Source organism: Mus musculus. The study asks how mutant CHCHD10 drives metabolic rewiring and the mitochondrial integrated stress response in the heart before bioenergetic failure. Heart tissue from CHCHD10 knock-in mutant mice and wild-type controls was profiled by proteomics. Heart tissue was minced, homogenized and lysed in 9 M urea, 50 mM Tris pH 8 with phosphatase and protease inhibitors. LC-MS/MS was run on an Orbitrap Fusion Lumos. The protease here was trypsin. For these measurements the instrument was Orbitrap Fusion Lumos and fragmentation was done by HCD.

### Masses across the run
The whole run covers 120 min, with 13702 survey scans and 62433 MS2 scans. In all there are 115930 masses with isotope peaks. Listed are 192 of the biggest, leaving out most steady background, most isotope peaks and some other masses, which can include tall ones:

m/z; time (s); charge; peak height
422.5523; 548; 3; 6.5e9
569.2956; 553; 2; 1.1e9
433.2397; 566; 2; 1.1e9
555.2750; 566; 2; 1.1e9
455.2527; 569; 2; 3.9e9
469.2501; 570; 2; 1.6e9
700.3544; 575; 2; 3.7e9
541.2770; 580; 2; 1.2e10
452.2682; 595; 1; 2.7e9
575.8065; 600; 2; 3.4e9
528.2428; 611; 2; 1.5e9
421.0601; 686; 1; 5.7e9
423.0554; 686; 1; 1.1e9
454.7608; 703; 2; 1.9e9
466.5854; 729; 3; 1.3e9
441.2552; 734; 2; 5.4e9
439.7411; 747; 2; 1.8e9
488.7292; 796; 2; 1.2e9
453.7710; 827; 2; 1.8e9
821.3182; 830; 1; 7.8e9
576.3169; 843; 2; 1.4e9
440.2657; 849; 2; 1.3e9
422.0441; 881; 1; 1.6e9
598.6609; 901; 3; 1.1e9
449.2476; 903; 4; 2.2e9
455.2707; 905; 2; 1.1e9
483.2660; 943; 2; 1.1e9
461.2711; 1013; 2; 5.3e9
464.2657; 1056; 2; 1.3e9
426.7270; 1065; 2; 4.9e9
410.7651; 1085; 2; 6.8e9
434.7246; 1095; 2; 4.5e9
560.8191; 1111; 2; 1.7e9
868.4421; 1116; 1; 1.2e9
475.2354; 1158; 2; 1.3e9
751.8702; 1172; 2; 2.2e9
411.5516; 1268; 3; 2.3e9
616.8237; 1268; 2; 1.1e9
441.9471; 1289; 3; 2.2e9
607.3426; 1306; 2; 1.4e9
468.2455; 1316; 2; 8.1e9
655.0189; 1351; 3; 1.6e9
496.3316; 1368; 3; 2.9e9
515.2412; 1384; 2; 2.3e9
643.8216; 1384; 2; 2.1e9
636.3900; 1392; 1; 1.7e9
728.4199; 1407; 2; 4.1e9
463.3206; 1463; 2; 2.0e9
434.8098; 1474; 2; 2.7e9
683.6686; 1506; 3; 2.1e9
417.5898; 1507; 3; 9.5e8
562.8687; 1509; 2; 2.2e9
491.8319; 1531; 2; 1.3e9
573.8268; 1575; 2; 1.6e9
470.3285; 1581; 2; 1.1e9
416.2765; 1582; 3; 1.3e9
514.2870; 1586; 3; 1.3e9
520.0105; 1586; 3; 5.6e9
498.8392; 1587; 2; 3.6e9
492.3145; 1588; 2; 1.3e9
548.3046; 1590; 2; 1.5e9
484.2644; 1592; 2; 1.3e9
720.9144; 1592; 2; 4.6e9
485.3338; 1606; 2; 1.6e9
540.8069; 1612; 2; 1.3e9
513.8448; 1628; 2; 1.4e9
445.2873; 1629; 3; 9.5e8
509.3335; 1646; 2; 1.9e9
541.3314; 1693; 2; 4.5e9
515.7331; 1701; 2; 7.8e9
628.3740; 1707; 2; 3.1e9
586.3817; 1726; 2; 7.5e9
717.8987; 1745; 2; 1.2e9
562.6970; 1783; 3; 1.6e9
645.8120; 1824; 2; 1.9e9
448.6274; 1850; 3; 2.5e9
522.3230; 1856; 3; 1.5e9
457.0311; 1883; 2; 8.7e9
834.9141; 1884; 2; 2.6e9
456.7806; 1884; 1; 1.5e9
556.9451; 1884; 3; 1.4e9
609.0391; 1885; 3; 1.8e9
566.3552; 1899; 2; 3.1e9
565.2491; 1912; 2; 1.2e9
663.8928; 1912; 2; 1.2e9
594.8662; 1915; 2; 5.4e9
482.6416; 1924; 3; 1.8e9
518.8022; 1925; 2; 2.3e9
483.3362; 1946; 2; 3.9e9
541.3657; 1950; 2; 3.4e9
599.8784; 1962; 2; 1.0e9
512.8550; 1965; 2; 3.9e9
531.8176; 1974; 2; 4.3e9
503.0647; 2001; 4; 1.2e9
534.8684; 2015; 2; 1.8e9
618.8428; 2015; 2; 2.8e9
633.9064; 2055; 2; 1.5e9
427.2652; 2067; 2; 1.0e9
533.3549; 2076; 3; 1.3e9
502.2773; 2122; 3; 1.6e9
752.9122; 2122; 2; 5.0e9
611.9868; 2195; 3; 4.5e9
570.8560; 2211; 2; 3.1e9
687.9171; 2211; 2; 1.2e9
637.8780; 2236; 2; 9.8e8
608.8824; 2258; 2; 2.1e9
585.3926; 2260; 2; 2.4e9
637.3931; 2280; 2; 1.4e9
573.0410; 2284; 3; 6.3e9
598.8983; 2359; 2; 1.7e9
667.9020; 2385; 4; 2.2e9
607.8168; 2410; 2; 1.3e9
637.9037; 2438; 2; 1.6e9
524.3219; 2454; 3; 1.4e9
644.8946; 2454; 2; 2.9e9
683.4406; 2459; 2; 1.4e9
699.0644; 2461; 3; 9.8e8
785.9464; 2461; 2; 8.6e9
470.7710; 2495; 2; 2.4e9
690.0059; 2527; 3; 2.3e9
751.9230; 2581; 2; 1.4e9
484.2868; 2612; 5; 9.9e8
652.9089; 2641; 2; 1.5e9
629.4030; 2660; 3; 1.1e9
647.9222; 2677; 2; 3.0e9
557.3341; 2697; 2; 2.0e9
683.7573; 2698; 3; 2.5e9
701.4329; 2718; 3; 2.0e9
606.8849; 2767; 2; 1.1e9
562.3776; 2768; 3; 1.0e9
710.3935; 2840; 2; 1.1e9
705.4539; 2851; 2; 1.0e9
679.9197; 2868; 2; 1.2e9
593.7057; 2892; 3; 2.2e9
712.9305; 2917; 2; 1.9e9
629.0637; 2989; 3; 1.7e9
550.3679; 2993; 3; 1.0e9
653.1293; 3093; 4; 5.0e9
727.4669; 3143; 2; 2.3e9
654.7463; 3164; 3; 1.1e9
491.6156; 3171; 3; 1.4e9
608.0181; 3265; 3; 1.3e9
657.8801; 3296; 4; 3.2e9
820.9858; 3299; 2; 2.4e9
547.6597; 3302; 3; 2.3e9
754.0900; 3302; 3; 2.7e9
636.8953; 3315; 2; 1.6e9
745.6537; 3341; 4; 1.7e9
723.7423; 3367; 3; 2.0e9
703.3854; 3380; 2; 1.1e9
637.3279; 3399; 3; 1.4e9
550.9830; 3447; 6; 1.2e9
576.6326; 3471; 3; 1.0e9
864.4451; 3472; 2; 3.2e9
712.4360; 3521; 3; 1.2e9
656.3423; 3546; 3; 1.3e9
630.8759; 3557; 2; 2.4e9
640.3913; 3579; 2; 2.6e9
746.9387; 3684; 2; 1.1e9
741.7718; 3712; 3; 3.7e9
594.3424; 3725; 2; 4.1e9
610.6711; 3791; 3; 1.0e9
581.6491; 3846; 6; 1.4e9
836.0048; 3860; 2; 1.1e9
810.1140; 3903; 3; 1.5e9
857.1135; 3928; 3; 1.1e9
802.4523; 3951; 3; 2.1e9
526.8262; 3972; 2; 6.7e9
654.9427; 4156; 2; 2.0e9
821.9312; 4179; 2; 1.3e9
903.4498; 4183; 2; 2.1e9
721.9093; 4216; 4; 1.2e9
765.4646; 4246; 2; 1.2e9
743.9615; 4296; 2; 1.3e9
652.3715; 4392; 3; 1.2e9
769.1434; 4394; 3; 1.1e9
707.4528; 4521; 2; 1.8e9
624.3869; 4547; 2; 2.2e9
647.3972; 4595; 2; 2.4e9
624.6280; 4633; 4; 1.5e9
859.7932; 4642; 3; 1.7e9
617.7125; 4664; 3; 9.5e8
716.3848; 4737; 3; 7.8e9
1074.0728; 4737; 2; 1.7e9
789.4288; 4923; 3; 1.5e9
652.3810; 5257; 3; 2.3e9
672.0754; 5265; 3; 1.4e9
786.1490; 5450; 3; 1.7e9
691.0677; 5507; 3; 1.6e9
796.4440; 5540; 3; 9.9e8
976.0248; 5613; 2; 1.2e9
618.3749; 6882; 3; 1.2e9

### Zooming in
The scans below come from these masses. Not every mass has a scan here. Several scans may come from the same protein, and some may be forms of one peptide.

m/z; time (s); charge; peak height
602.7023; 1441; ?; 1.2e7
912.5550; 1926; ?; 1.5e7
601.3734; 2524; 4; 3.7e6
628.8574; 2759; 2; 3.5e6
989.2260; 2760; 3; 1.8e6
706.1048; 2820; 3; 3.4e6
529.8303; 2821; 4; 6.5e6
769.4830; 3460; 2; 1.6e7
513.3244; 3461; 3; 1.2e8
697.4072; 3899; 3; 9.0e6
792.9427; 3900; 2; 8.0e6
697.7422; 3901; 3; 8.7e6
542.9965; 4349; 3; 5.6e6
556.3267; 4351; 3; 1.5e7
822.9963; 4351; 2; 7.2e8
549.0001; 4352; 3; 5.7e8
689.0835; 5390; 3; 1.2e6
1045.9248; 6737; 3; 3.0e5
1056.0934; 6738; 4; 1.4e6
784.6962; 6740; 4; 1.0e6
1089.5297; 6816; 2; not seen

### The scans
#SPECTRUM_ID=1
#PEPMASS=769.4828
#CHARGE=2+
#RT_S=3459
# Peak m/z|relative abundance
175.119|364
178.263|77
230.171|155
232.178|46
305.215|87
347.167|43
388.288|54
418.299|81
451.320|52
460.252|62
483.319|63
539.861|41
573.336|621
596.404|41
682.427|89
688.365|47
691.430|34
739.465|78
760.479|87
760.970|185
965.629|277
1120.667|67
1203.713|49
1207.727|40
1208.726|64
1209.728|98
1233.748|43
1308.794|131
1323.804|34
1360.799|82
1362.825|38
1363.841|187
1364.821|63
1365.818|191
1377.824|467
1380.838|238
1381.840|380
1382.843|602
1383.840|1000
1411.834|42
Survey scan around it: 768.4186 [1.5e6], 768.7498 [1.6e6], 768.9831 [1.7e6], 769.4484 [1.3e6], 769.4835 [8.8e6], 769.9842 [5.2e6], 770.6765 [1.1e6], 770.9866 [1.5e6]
Assignments:
* 175.119 = y1 +R
* 347.167 = y3 +GD
* 460.252 = y4 +L
* 573.336 = y5 +I
* 688.365 = y6 +D
* 1120.667 = y7 +K(tmtpro)
* 418.299 = b1 +(tmtpro)-I
* 965.629 = b3 +K(tmtpro)D
* 539.861 = b4(2+) +I
* 596.404 = b5(2+) +L
* 1363.841 = b7 +GD
* 682.427 = b7(2+)
* 760.479 = parent-H2O(2+)
* 760.970 = parent-NH3(2+)
* 305.215 = intact tag
Ranked matches:
1) (tmtpro)-IK(tmtpro)DILGDR - confident, 99%

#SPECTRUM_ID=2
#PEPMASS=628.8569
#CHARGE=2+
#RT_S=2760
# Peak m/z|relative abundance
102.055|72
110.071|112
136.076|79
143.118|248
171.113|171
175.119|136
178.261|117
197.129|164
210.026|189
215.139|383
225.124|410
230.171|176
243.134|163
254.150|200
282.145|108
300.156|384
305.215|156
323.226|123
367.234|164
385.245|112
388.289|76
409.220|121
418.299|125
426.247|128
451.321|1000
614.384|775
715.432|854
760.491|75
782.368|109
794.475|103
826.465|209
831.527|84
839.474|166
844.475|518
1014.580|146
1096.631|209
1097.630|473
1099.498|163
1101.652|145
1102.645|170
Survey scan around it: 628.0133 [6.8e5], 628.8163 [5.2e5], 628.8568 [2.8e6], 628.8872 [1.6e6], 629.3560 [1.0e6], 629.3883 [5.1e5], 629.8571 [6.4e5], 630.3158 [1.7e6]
Assignments:
* 451.321 = y1 +K(tmtpro)
* 614.384 = y2 +Y
* 715.432 = y3 +T
* 844.475 = y4 +E
* 1014.580 = y6 +GI
* 243.134 = b2 +EL
* 300.156 = b3 +G
* 826.465 = y4-H2O
* 225.124 = b2-H2O
* 282.145 = b3-H2O
* 102.055 = a1
* 215.139 = a2
* 143.118 = int(LG-CO)
* 171.113 = int(LG)
* 136.076 = imm(Y)
* 305.215 = intact tag
Ranked matches:
1) ELGIETYK(tmtpro) - leaning, 65%
2) ELGLETYK(tmtpro) - doubtful, 30%
I/L variants: identical fragment masses.

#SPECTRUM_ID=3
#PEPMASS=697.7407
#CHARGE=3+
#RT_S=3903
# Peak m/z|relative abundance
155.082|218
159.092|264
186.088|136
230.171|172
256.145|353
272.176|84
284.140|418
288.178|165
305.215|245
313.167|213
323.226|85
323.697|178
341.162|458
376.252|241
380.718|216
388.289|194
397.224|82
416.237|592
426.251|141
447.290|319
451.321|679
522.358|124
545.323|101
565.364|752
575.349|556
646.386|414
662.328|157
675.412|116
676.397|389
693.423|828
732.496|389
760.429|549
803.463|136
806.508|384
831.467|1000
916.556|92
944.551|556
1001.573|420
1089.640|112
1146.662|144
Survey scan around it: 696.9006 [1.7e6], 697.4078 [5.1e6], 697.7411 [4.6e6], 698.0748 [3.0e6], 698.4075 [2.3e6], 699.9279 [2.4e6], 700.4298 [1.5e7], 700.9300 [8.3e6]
Assignments:
* 451.321 = y1 +K(tmtpro)
* 1146.662 = y7
* 646.386 = b4
* 831.467 = b6 +GQ
* 944.551 = b7 +I
* 916.556 = a7
* 305.215 = intact tag
Ranked matches:
1) (tmtpro)-LNGGGQIMLNSLHK(tmtpro) isolated at M+1 - leaning, 75%

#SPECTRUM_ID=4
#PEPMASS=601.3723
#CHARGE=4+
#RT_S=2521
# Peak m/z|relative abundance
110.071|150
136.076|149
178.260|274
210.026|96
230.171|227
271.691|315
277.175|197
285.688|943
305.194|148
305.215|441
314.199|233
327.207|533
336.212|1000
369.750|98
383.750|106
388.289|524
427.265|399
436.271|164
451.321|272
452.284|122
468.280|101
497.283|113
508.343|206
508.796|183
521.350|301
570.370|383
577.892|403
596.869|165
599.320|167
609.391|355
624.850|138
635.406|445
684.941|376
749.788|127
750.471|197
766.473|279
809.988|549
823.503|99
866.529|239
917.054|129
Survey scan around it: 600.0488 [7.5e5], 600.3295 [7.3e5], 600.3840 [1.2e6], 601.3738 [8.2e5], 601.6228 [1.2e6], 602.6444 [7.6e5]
Assignments:
* 451.321 = y1 +K(tmtpro)
* 508.343 = y2 +G
* 609.391 = y3 +T
* 521.350 = y4(2+) +K(tmtpro)
* 577.892 = y5(2+) +I
* 635.406 = y6(2+) +D
* 684.941 = y7(2+) +V
* 766.473 = y8(2+) +Y
* 809.988 = y9(2+) +S
* 866.529 = y10(2+) +L
* 917.054 = y11(2+) +T
* 570.370 = b2 +K(tmtpro)H
* 285.688 = b2(2+)
* 336.212 = b3(2+) +T
* 436.271 = b5(2+) +LS
* 624.850 = b8(2+) +YVD
* 277.175 = b2-NH3(2+)
* 327.207 = b3-H2O(2+)
* 383.750 = b4-H2O(2+)
* 427.265 = b5-H2O(2+)
* 508.796 = b6-H2O(2+)
* 596.869 = parent-H2O(4+)
* 110.071 = imm(H)
* 136.076 = imm(Y)
* 305.215 = intact tag
Ranked matches:
1) K(tmtpro)HTLSYVDIK(tmtpro)TGK(tmtpro) - confident, 99%

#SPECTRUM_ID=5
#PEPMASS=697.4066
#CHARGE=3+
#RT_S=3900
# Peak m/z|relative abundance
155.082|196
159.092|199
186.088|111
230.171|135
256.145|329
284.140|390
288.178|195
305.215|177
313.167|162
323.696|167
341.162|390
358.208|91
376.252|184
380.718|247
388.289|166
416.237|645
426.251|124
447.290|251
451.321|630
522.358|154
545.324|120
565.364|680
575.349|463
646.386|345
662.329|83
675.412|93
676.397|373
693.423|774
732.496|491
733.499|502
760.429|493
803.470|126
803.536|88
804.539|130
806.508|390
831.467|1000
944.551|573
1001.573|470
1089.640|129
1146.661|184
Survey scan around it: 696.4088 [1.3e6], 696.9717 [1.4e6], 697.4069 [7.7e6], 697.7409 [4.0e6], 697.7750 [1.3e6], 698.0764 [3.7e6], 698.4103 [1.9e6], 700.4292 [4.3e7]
Assignments:
* 451.321 = y1 +K(tmtpro)
* 1146.661 = y7
* 646.386 = b4
* 831.467 = b6 +GQ
* 944.551 = b7 +I
* 803.470 = a6
* 305.215 = intact tag
Ranked matches:
1) (tmtpro)-LNGGGQIMLNSLHK(tmtpro) - leaning, 75%

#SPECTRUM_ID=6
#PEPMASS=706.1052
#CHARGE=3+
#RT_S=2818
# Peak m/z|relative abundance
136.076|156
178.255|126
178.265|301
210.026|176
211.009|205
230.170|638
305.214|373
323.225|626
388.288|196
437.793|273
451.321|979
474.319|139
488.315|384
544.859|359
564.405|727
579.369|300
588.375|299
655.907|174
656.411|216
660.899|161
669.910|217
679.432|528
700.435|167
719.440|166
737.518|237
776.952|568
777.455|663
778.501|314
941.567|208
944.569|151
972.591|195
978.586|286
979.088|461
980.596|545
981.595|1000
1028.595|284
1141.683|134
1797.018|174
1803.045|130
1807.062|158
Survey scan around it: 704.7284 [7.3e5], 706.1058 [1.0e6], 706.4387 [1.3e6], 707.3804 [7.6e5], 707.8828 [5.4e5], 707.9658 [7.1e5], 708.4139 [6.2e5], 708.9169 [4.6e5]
Assignments:
* 451.321 = y1 +K(tmtpro)
* 564.405 = y2 +I
* 679.432 = y3 +D
* 778.501 = y4 +V
* 941.567 = y5 +Y
* 1028.595 = y6 +S
* 1141.683 = y7 +L
* 737.518 = b1 +(tmtpro)-K(tmtpro)
* 437.793 = b2(2+) +H
* 488.315 = b3(2+) +T
* 544.859 = b4(2+) +L
* 588.375 = b5(2+) +S
* 669.910 = b6(2+) +Y
* 719.440 = b7(2+) +V
* 776.952 = b8(2+) +D
* 579.369 = b5-H2O(2+)
* 660.899 = b6-H2O(2+)
* 700.435 = parent-NH3(3+)
* 136.076 = imm(Y)
* 305.214 = intact tag
* 777.455 = b8(2+) M+1
Ranked matches:
1) (tmtpro)-K(tmtpro)HTLSYVDIK(tmtpro) - confident, 99%

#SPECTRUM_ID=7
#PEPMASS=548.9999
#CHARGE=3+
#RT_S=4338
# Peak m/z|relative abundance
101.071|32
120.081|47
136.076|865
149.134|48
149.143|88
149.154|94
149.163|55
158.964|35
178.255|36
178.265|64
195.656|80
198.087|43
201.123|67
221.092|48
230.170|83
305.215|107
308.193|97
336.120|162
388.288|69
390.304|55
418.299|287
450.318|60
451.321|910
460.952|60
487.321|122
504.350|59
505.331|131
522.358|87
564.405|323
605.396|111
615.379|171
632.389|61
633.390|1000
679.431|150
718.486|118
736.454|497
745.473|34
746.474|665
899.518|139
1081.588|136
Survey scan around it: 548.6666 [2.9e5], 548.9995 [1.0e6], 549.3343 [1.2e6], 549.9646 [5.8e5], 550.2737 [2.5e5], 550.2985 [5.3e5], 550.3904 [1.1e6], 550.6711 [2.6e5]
Assignments:
* 451.321 = y1 +K(tmtpro)
* 564.405 = y2 +L
* 679.431 = y3 +D
* 736.454 = y4 +G
* 899.518 = y5 +Y
* 418.299 = b1 +(tmtpro)-I
* 505.331 = b2 +S
* 633.390 = b3 +Q
* 746.474 = b4 +L
* 1081.588 = b7 +YGD
* 487.321 = b2-H2O
* 615.379 = b3-H2O
* 390.304 = a1
* 605.396 = a3
* 221.092 = int(YG)
* 336.120 = int(YGD)
* 101.071 = imm(Q)
* 136.076 = imm(Y)
* 305.215 = intact tag
Ranked matches:
1) (tmtpro)-ISQLYGDLK(tmtpro) - confident, 99%

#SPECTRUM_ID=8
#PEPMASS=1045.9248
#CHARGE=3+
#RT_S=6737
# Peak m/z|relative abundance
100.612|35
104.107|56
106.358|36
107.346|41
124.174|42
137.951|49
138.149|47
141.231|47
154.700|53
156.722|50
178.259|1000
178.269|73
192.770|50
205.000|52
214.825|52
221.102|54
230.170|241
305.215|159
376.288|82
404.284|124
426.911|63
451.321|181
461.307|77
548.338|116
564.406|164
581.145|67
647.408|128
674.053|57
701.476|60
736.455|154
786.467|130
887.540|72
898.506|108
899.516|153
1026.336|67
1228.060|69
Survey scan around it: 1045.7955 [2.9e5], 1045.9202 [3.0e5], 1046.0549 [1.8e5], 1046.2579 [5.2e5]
Compared with scan 7, the neutral mass is about 1490.77 Da heavier. The peaks in common include scan 7's y1, y2, y4 and y5.
Assignments:
* 451.321 = y1 +K(tmtpro)
* 564.406 = y2 +L
* 736.455 = y4 +GD
* 899.516 = y5 +Y
* 404.284 = b1 +(tmtpro)-V
* 461.307 = b2 +G
* 548.338 = b3 +S
* 647.408 = b4 +V
* 898.506 = b11(2+)
* 376.288 = a1
* 305.215 = intact tag
Ranked matches:
1) (tmtpro)-VGSVLQEGC(cam)EK(tmtpro)ISQLYGDLK(tmtpro) - fairly confident, 90%

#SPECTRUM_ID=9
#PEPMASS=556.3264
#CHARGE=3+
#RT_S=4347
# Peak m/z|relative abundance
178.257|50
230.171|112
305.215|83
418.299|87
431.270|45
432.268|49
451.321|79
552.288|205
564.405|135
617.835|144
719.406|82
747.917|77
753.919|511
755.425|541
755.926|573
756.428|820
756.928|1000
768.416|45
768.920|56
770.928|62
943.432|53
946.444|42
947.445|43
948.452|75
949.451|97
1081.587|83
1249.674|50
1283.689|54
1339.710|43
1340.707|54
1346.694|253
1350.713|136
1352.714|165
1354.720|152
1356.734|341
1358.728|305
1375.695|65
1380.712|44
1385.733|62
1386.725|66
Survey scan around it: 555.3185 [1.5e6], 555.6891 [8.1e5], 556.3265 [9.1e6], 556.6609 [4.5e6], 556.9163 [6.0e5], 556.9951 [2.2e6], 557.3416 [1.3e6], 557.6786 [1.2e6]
Assignments:
* 451.321 = y1 +K(tmtpro)
* 564.405 = y2 +L
* 1249.674 = y8
* 418.299 = b1 +(tmtpro)-I
* 305.215 = intact tag
Ranked matches:
1) (tmtpro)-ISQLYGDLK(tmtpro) and a sodium ion in place of a proton (+21.982 Da), position not fixed by the fragments - doubtful, 25%

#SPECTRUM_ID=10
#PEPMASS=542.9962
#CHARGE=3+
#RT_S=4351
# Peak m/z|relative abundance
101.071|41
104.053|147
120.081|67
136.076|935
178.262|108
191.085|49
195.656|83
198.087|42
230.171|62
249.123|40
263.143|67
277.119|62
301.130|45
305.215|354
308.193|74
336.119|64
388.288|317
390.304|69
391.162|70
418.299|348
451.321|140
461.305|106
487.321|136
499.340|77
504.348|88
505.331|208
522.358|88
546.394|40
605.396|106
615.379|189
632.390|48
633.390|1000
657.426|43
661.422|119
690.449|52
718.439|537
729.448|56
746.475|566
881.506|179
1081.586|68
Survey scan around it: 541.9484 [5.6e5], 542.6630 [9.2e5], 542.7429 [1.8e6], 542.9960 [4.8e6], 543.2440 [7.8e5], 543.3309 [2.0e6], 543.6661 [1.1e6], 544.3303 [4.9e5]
Assignments: none
Ranked matches: unidentified

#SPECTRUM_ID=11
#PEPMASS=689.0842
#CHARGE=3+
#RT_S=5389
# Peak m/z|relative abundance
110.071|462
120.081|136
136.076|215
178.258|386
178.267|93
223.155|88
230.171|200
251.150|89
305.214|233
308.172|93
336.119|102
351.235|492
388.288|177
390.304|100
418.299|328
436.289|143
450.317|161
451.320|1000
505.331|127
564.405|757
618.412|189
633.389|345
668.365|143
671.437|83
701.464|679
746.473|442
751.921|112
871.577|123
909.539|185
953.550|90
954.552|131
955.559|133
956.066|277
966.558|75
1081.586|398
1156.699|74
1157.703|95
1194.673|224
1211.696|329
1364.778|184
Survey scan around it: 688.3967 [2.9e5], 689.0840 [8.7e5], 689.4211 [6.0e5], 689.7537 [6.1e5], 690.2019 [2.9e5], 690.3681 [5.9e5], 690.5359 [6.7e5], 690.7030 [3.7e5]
Compared with scan 7, the neutral mass is about 420.25 Da heavier. Shared peaks include scan 7's b1, b2, b3, b4, b7, y1 and y2. Moved by the same mass: that scan's y4 to 1156.699 (y7 here).
Assignments:
* 451.320 = y1 +K(tmtpro)
* 564.405 = y2 +L
* 701.464 = y3 +H
* 351.235 = y3(2+)
* 871.577 = y4 +K(ac)
* 436.289 = y4(2+)
* 1156.699 = y7 +GDL
* 418.299 = b1 +(tmtpro)-I
* 505.331 = b2 +S
* 633.389 = b3 +Q
* 746.473 = b4 +L
* 909.539 = b5 +Y
* 966.558 = b6 +G
* 1081.586 = b7 +D
* 1194.673 = b8 +L
* 1364.778 = b9 +K(ac)
* 390.304 = a1
* 223.155 = int(HL-CO)
* 251.150 = int(HL)
* 308.172 = int(K(ac)H)
* 336.119 = int(YGD)
* 110.071 = imm(H)
* 136.076 = imm(Y)
* 305.214 = intact tag
* 1157.703 = y7 M+1
Ranked matches:
1) (tmtpro)-ISQLYGDLK(ac)HLK(tmtpro) - fairly confident, 90%

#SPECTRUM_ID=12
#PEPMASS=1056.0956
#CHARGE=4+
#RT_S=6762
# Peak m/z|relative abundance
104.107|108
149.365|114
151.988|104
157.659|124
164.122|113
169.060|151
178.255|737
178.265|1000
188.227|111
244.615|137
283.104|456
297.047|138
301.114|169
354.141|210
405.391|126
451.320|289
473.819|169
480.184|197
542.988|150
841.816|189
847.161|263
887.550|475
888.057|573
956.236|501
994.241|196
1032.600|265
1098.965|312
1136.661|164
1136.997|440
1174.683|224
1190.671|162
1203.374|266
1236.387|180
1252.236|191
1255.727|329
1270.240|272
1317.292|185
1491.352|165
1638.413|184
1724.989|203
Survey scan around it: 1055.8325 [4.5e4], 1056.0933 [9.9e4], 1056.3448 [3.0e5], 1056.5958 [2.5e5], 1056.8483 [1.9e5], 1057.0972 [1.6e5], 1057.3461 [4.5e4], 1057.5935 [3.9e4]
Assignments: none
Ranked matches: no reliable match

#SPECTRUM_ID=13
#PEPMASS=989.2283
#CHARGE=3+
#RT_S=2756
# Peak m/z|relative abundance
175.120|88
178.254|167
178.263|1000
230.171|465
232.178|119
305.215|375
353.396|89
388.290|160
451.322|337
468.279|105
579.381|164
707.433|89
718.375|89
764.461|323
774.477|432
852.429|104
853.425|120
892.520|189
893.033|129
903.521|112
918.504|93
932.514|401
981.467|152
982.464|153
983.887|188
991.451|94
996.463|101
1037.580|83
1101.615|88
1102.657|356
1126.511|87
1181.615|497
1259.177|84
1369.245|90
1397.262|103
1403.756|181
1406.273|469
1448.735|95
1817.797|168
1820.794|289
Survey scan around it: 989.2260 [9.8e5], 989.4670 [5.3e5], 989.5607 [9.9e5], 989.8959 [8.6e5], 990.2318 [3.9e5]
Assignments:
* 451.322 = y1 +K(tmtpro)
* 579.381 = y2 +Q
* 707.433 = y3 +Q
* 764.461 = y4 +G
* 892.520 = y5 +Q
* 1102.657 = y7 +PI
* 893.033 = y10(2+) +YSK(tmtpro)
* 774.477 = b4
* 903.521 = b5 +E
* 1181.615 = b7 +YD
* 932.514 = b10(2+) +YSK(tmtpro)
* 1037.580 = b12(2+) +PI
* 1101.615 = b13(2+) +Q
* 305.215 = intact tag
Ranked matches:
1) (tmtpro)-VRVDEYDYSK(tmtpro)PIQGQQK(tmtpro) - confident, 99%
Another precursor seems to contribute: (tmtpro)-YSYYDESQGEIYR, 2+, precursor 988.97. Ions: y1 175.120, b3 718.375, y7 852.429, y8 981.467, b5 996.463

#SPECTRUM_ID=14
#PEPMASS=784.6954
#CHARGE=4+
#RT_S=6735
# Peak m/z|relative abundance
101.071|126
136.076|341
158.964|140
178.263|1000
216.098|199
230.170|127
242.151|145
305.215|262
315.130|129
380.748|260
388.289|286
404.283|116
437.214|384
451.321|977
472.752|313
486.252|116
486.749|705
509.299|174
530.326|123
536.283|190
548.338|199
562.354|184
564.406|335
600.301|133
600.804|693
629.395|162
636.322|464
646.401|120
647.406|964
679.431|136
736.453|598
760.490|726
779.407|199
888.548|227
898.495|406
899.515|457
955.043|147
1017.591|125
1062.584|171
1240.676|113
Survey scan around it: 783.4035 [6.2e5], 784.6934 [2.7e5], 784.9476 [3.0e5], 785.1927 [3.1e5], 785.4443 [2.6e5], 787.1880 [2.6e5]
Same neutral mass as scan 8, at another charge and at about the same time. Shared peaks include that scan's b1, b3, b4, b11(2+), y1, y2, y4 and y5.
Assignments:
* 451.321 = y1 +K(tmtpro)
* 564.406 = y2 +L
* 679.431 = y3 +D
* 736.453 = y4 +G
* 899.515 = y5 +Y
* 404.283 = b1 +(tmtpro)-V
* 548.338 = b3 +GS
* 647.406 = b4 +V
* 760.490 = b5 +L
* 888.548 = b6 +Q
* 1017.591 = b7 +E
* 898.495 = b11(2+)
* 955.043 = b12(2+) +I
* 1062.584 = b14(2+) +SQ
* 530.326 = b3-H2O
* 629.395 = b4-H2O
* 216.098 = int(SQ)
* 242.151 = int(LQ)
* 315.130 = int(QEG)
* 562.354 = int(EK(tmtpro))
* 779.407 = int(GC(cam)EK(tmtpro))
* 101.071 = imm(Q)
* 136.076 = imm(Y)
* 305.215 = intact tag
Ranked matches:
1) (tmtpro)-VGSVLQEGC(cam)EK(tmtpro)ISQLYGDLK(tmtpro) - confident, 99%

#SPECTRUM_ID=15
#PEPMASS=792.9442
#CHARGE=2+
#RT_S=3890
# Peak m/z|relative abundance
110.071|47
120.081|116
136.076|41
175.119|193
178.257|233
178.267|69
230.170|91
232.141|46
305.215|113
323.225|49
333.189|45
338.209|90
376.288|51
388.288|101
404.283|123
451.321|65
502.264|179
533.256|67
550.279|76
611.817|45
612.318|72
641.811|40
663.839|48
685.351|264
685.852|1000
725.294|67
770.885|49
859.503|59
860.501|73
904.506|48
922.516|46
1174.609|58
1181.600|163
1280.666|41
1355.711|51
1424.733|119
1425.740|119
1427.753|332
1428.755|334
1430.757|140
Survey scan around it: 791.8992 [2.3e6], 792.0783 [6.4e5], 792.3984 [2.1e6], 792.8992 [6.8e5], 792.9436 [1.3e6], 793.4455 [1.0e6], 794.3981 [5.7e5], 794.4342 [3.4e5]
Assignments:
* 175.119 = y1 +R
* 550.279 = y4 +PMF
* 1181.600 = y10
* 404.283 = b1 +(tmtpro)-V
* 922.516 = b6
* 533.256 = y4-NH3
* 904.506 = b6-H2O
* 376.288 = a1
* 120.081 = imm(F)
* 305.215 = intact tag
Ranked matches:
1) (tmtpro)-VTTQTSLPMFR - fairly confident, 90%

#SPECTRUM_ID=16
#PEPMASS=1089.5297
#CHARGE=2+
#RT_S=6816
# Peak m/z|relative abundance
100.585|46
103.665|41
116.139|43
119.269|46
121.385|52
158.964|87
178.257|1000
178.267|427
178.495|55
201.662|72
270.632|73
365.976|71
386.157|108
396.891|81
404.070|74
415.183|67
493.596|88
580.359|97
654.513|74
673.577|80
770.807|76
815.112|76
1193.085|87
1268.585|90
Assignments: none
Ranked matches: no reliable match

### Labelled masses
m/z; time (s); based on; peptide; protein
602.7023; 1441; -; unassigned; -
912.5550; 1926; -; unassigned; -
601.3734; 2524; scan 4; K(tmtpro)HTLSYVDIK(tmtpro)TGK(tmtpro); Sdha
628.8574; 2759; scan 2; ELGIETYK(tmtpro) (I or L uncertain); Maob (or a close relative)
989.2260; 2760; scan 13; (tmtpro)-VRVDEYDYSK(tmtpro)PIQGQQK(tmtpro); Sdha
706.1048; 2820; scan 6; (tmtpro)-K(tmtpro)HTLSYVDIK(tmtpro); Sdha
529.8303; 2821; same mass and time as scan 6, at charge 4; (tmtpro)-K(tmtpro)HTLSYVDIK(tmtpro); Sdha
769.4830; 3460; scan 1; (tmtpro)-IK(tmtpro)DILGDR; Maob
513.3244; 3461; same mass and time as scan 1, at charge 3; (tmtpro)-IK(tmtpro)DILGDR; Maob
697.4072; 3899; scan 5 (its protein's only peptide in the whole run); (tmtpro)-LNGGGQIMLNSLHK(tmtpro) (uncertain); Tbx19 (or a close relative), if the peptide is right (rests on one peptide)
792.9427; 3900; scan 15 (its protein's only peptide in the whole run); (tmtpro)-VTTQTSLPMFR; Snx1 (rests on one peptide)
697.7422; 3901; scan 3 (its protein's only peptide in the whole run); (tmtpro)-LNGGGQIMLNSLHK(tmtpro) isolated at M+1 (uncertain); Tbx19 (or a close relative), if the peptide is right (rests on one peptide)
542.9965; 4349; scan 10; unassigned; -
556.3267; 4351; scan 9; (tmtpro)-ISQLYGDLK(tmtpro), carrying a sodium ion in place of a proton (+21.982 Da) at an undetermined site (only a guess); Sdha, if the peptide is right
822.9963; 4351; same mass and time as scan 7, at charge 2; (tmtpro)-ISQLYGDLK(tmtpro); Sdha
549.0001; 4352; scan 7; (tmtpro)-ISQLYGDLK(tmtpro); Sdha
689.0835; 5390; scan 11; (tmtpro)-ISQLYGDLK(ac)HLK(tmtpro); Sdha
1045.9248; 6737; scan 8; (tmtpro)-VGSVLQEGC(cam)EK(tmtpro)ISQLYGDLK(tmtpro); Sdha
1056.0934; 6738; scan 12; unassigned; -
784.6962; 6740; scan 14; (tmtpro)-VGSVLQEGC(cam)EK(tmtpro)ISQLYGDLK(tmtpro); Sdha
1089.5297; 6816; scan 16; unassigned; -

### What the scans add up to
- Scans 1 and 2: 2 peptides of Amine oxidase [flavin-containing] B (Maob, Q8BW75). These scans cover residues 74-81 and 221-228 of its 520 residues. 1 of the peptides could also come from a close relative.
- Scans 4, 6, 7, 8, 11, 13 and 14: 6 peptides of Succinate dehydrogenase [ubiquinone] flavoprotein subunit, mitochondrial (Sdha, Q8K2B3). These scans cover residues 528-550, 599-615 and 624-636 of its 664 residues. Scan 9 may belong here too.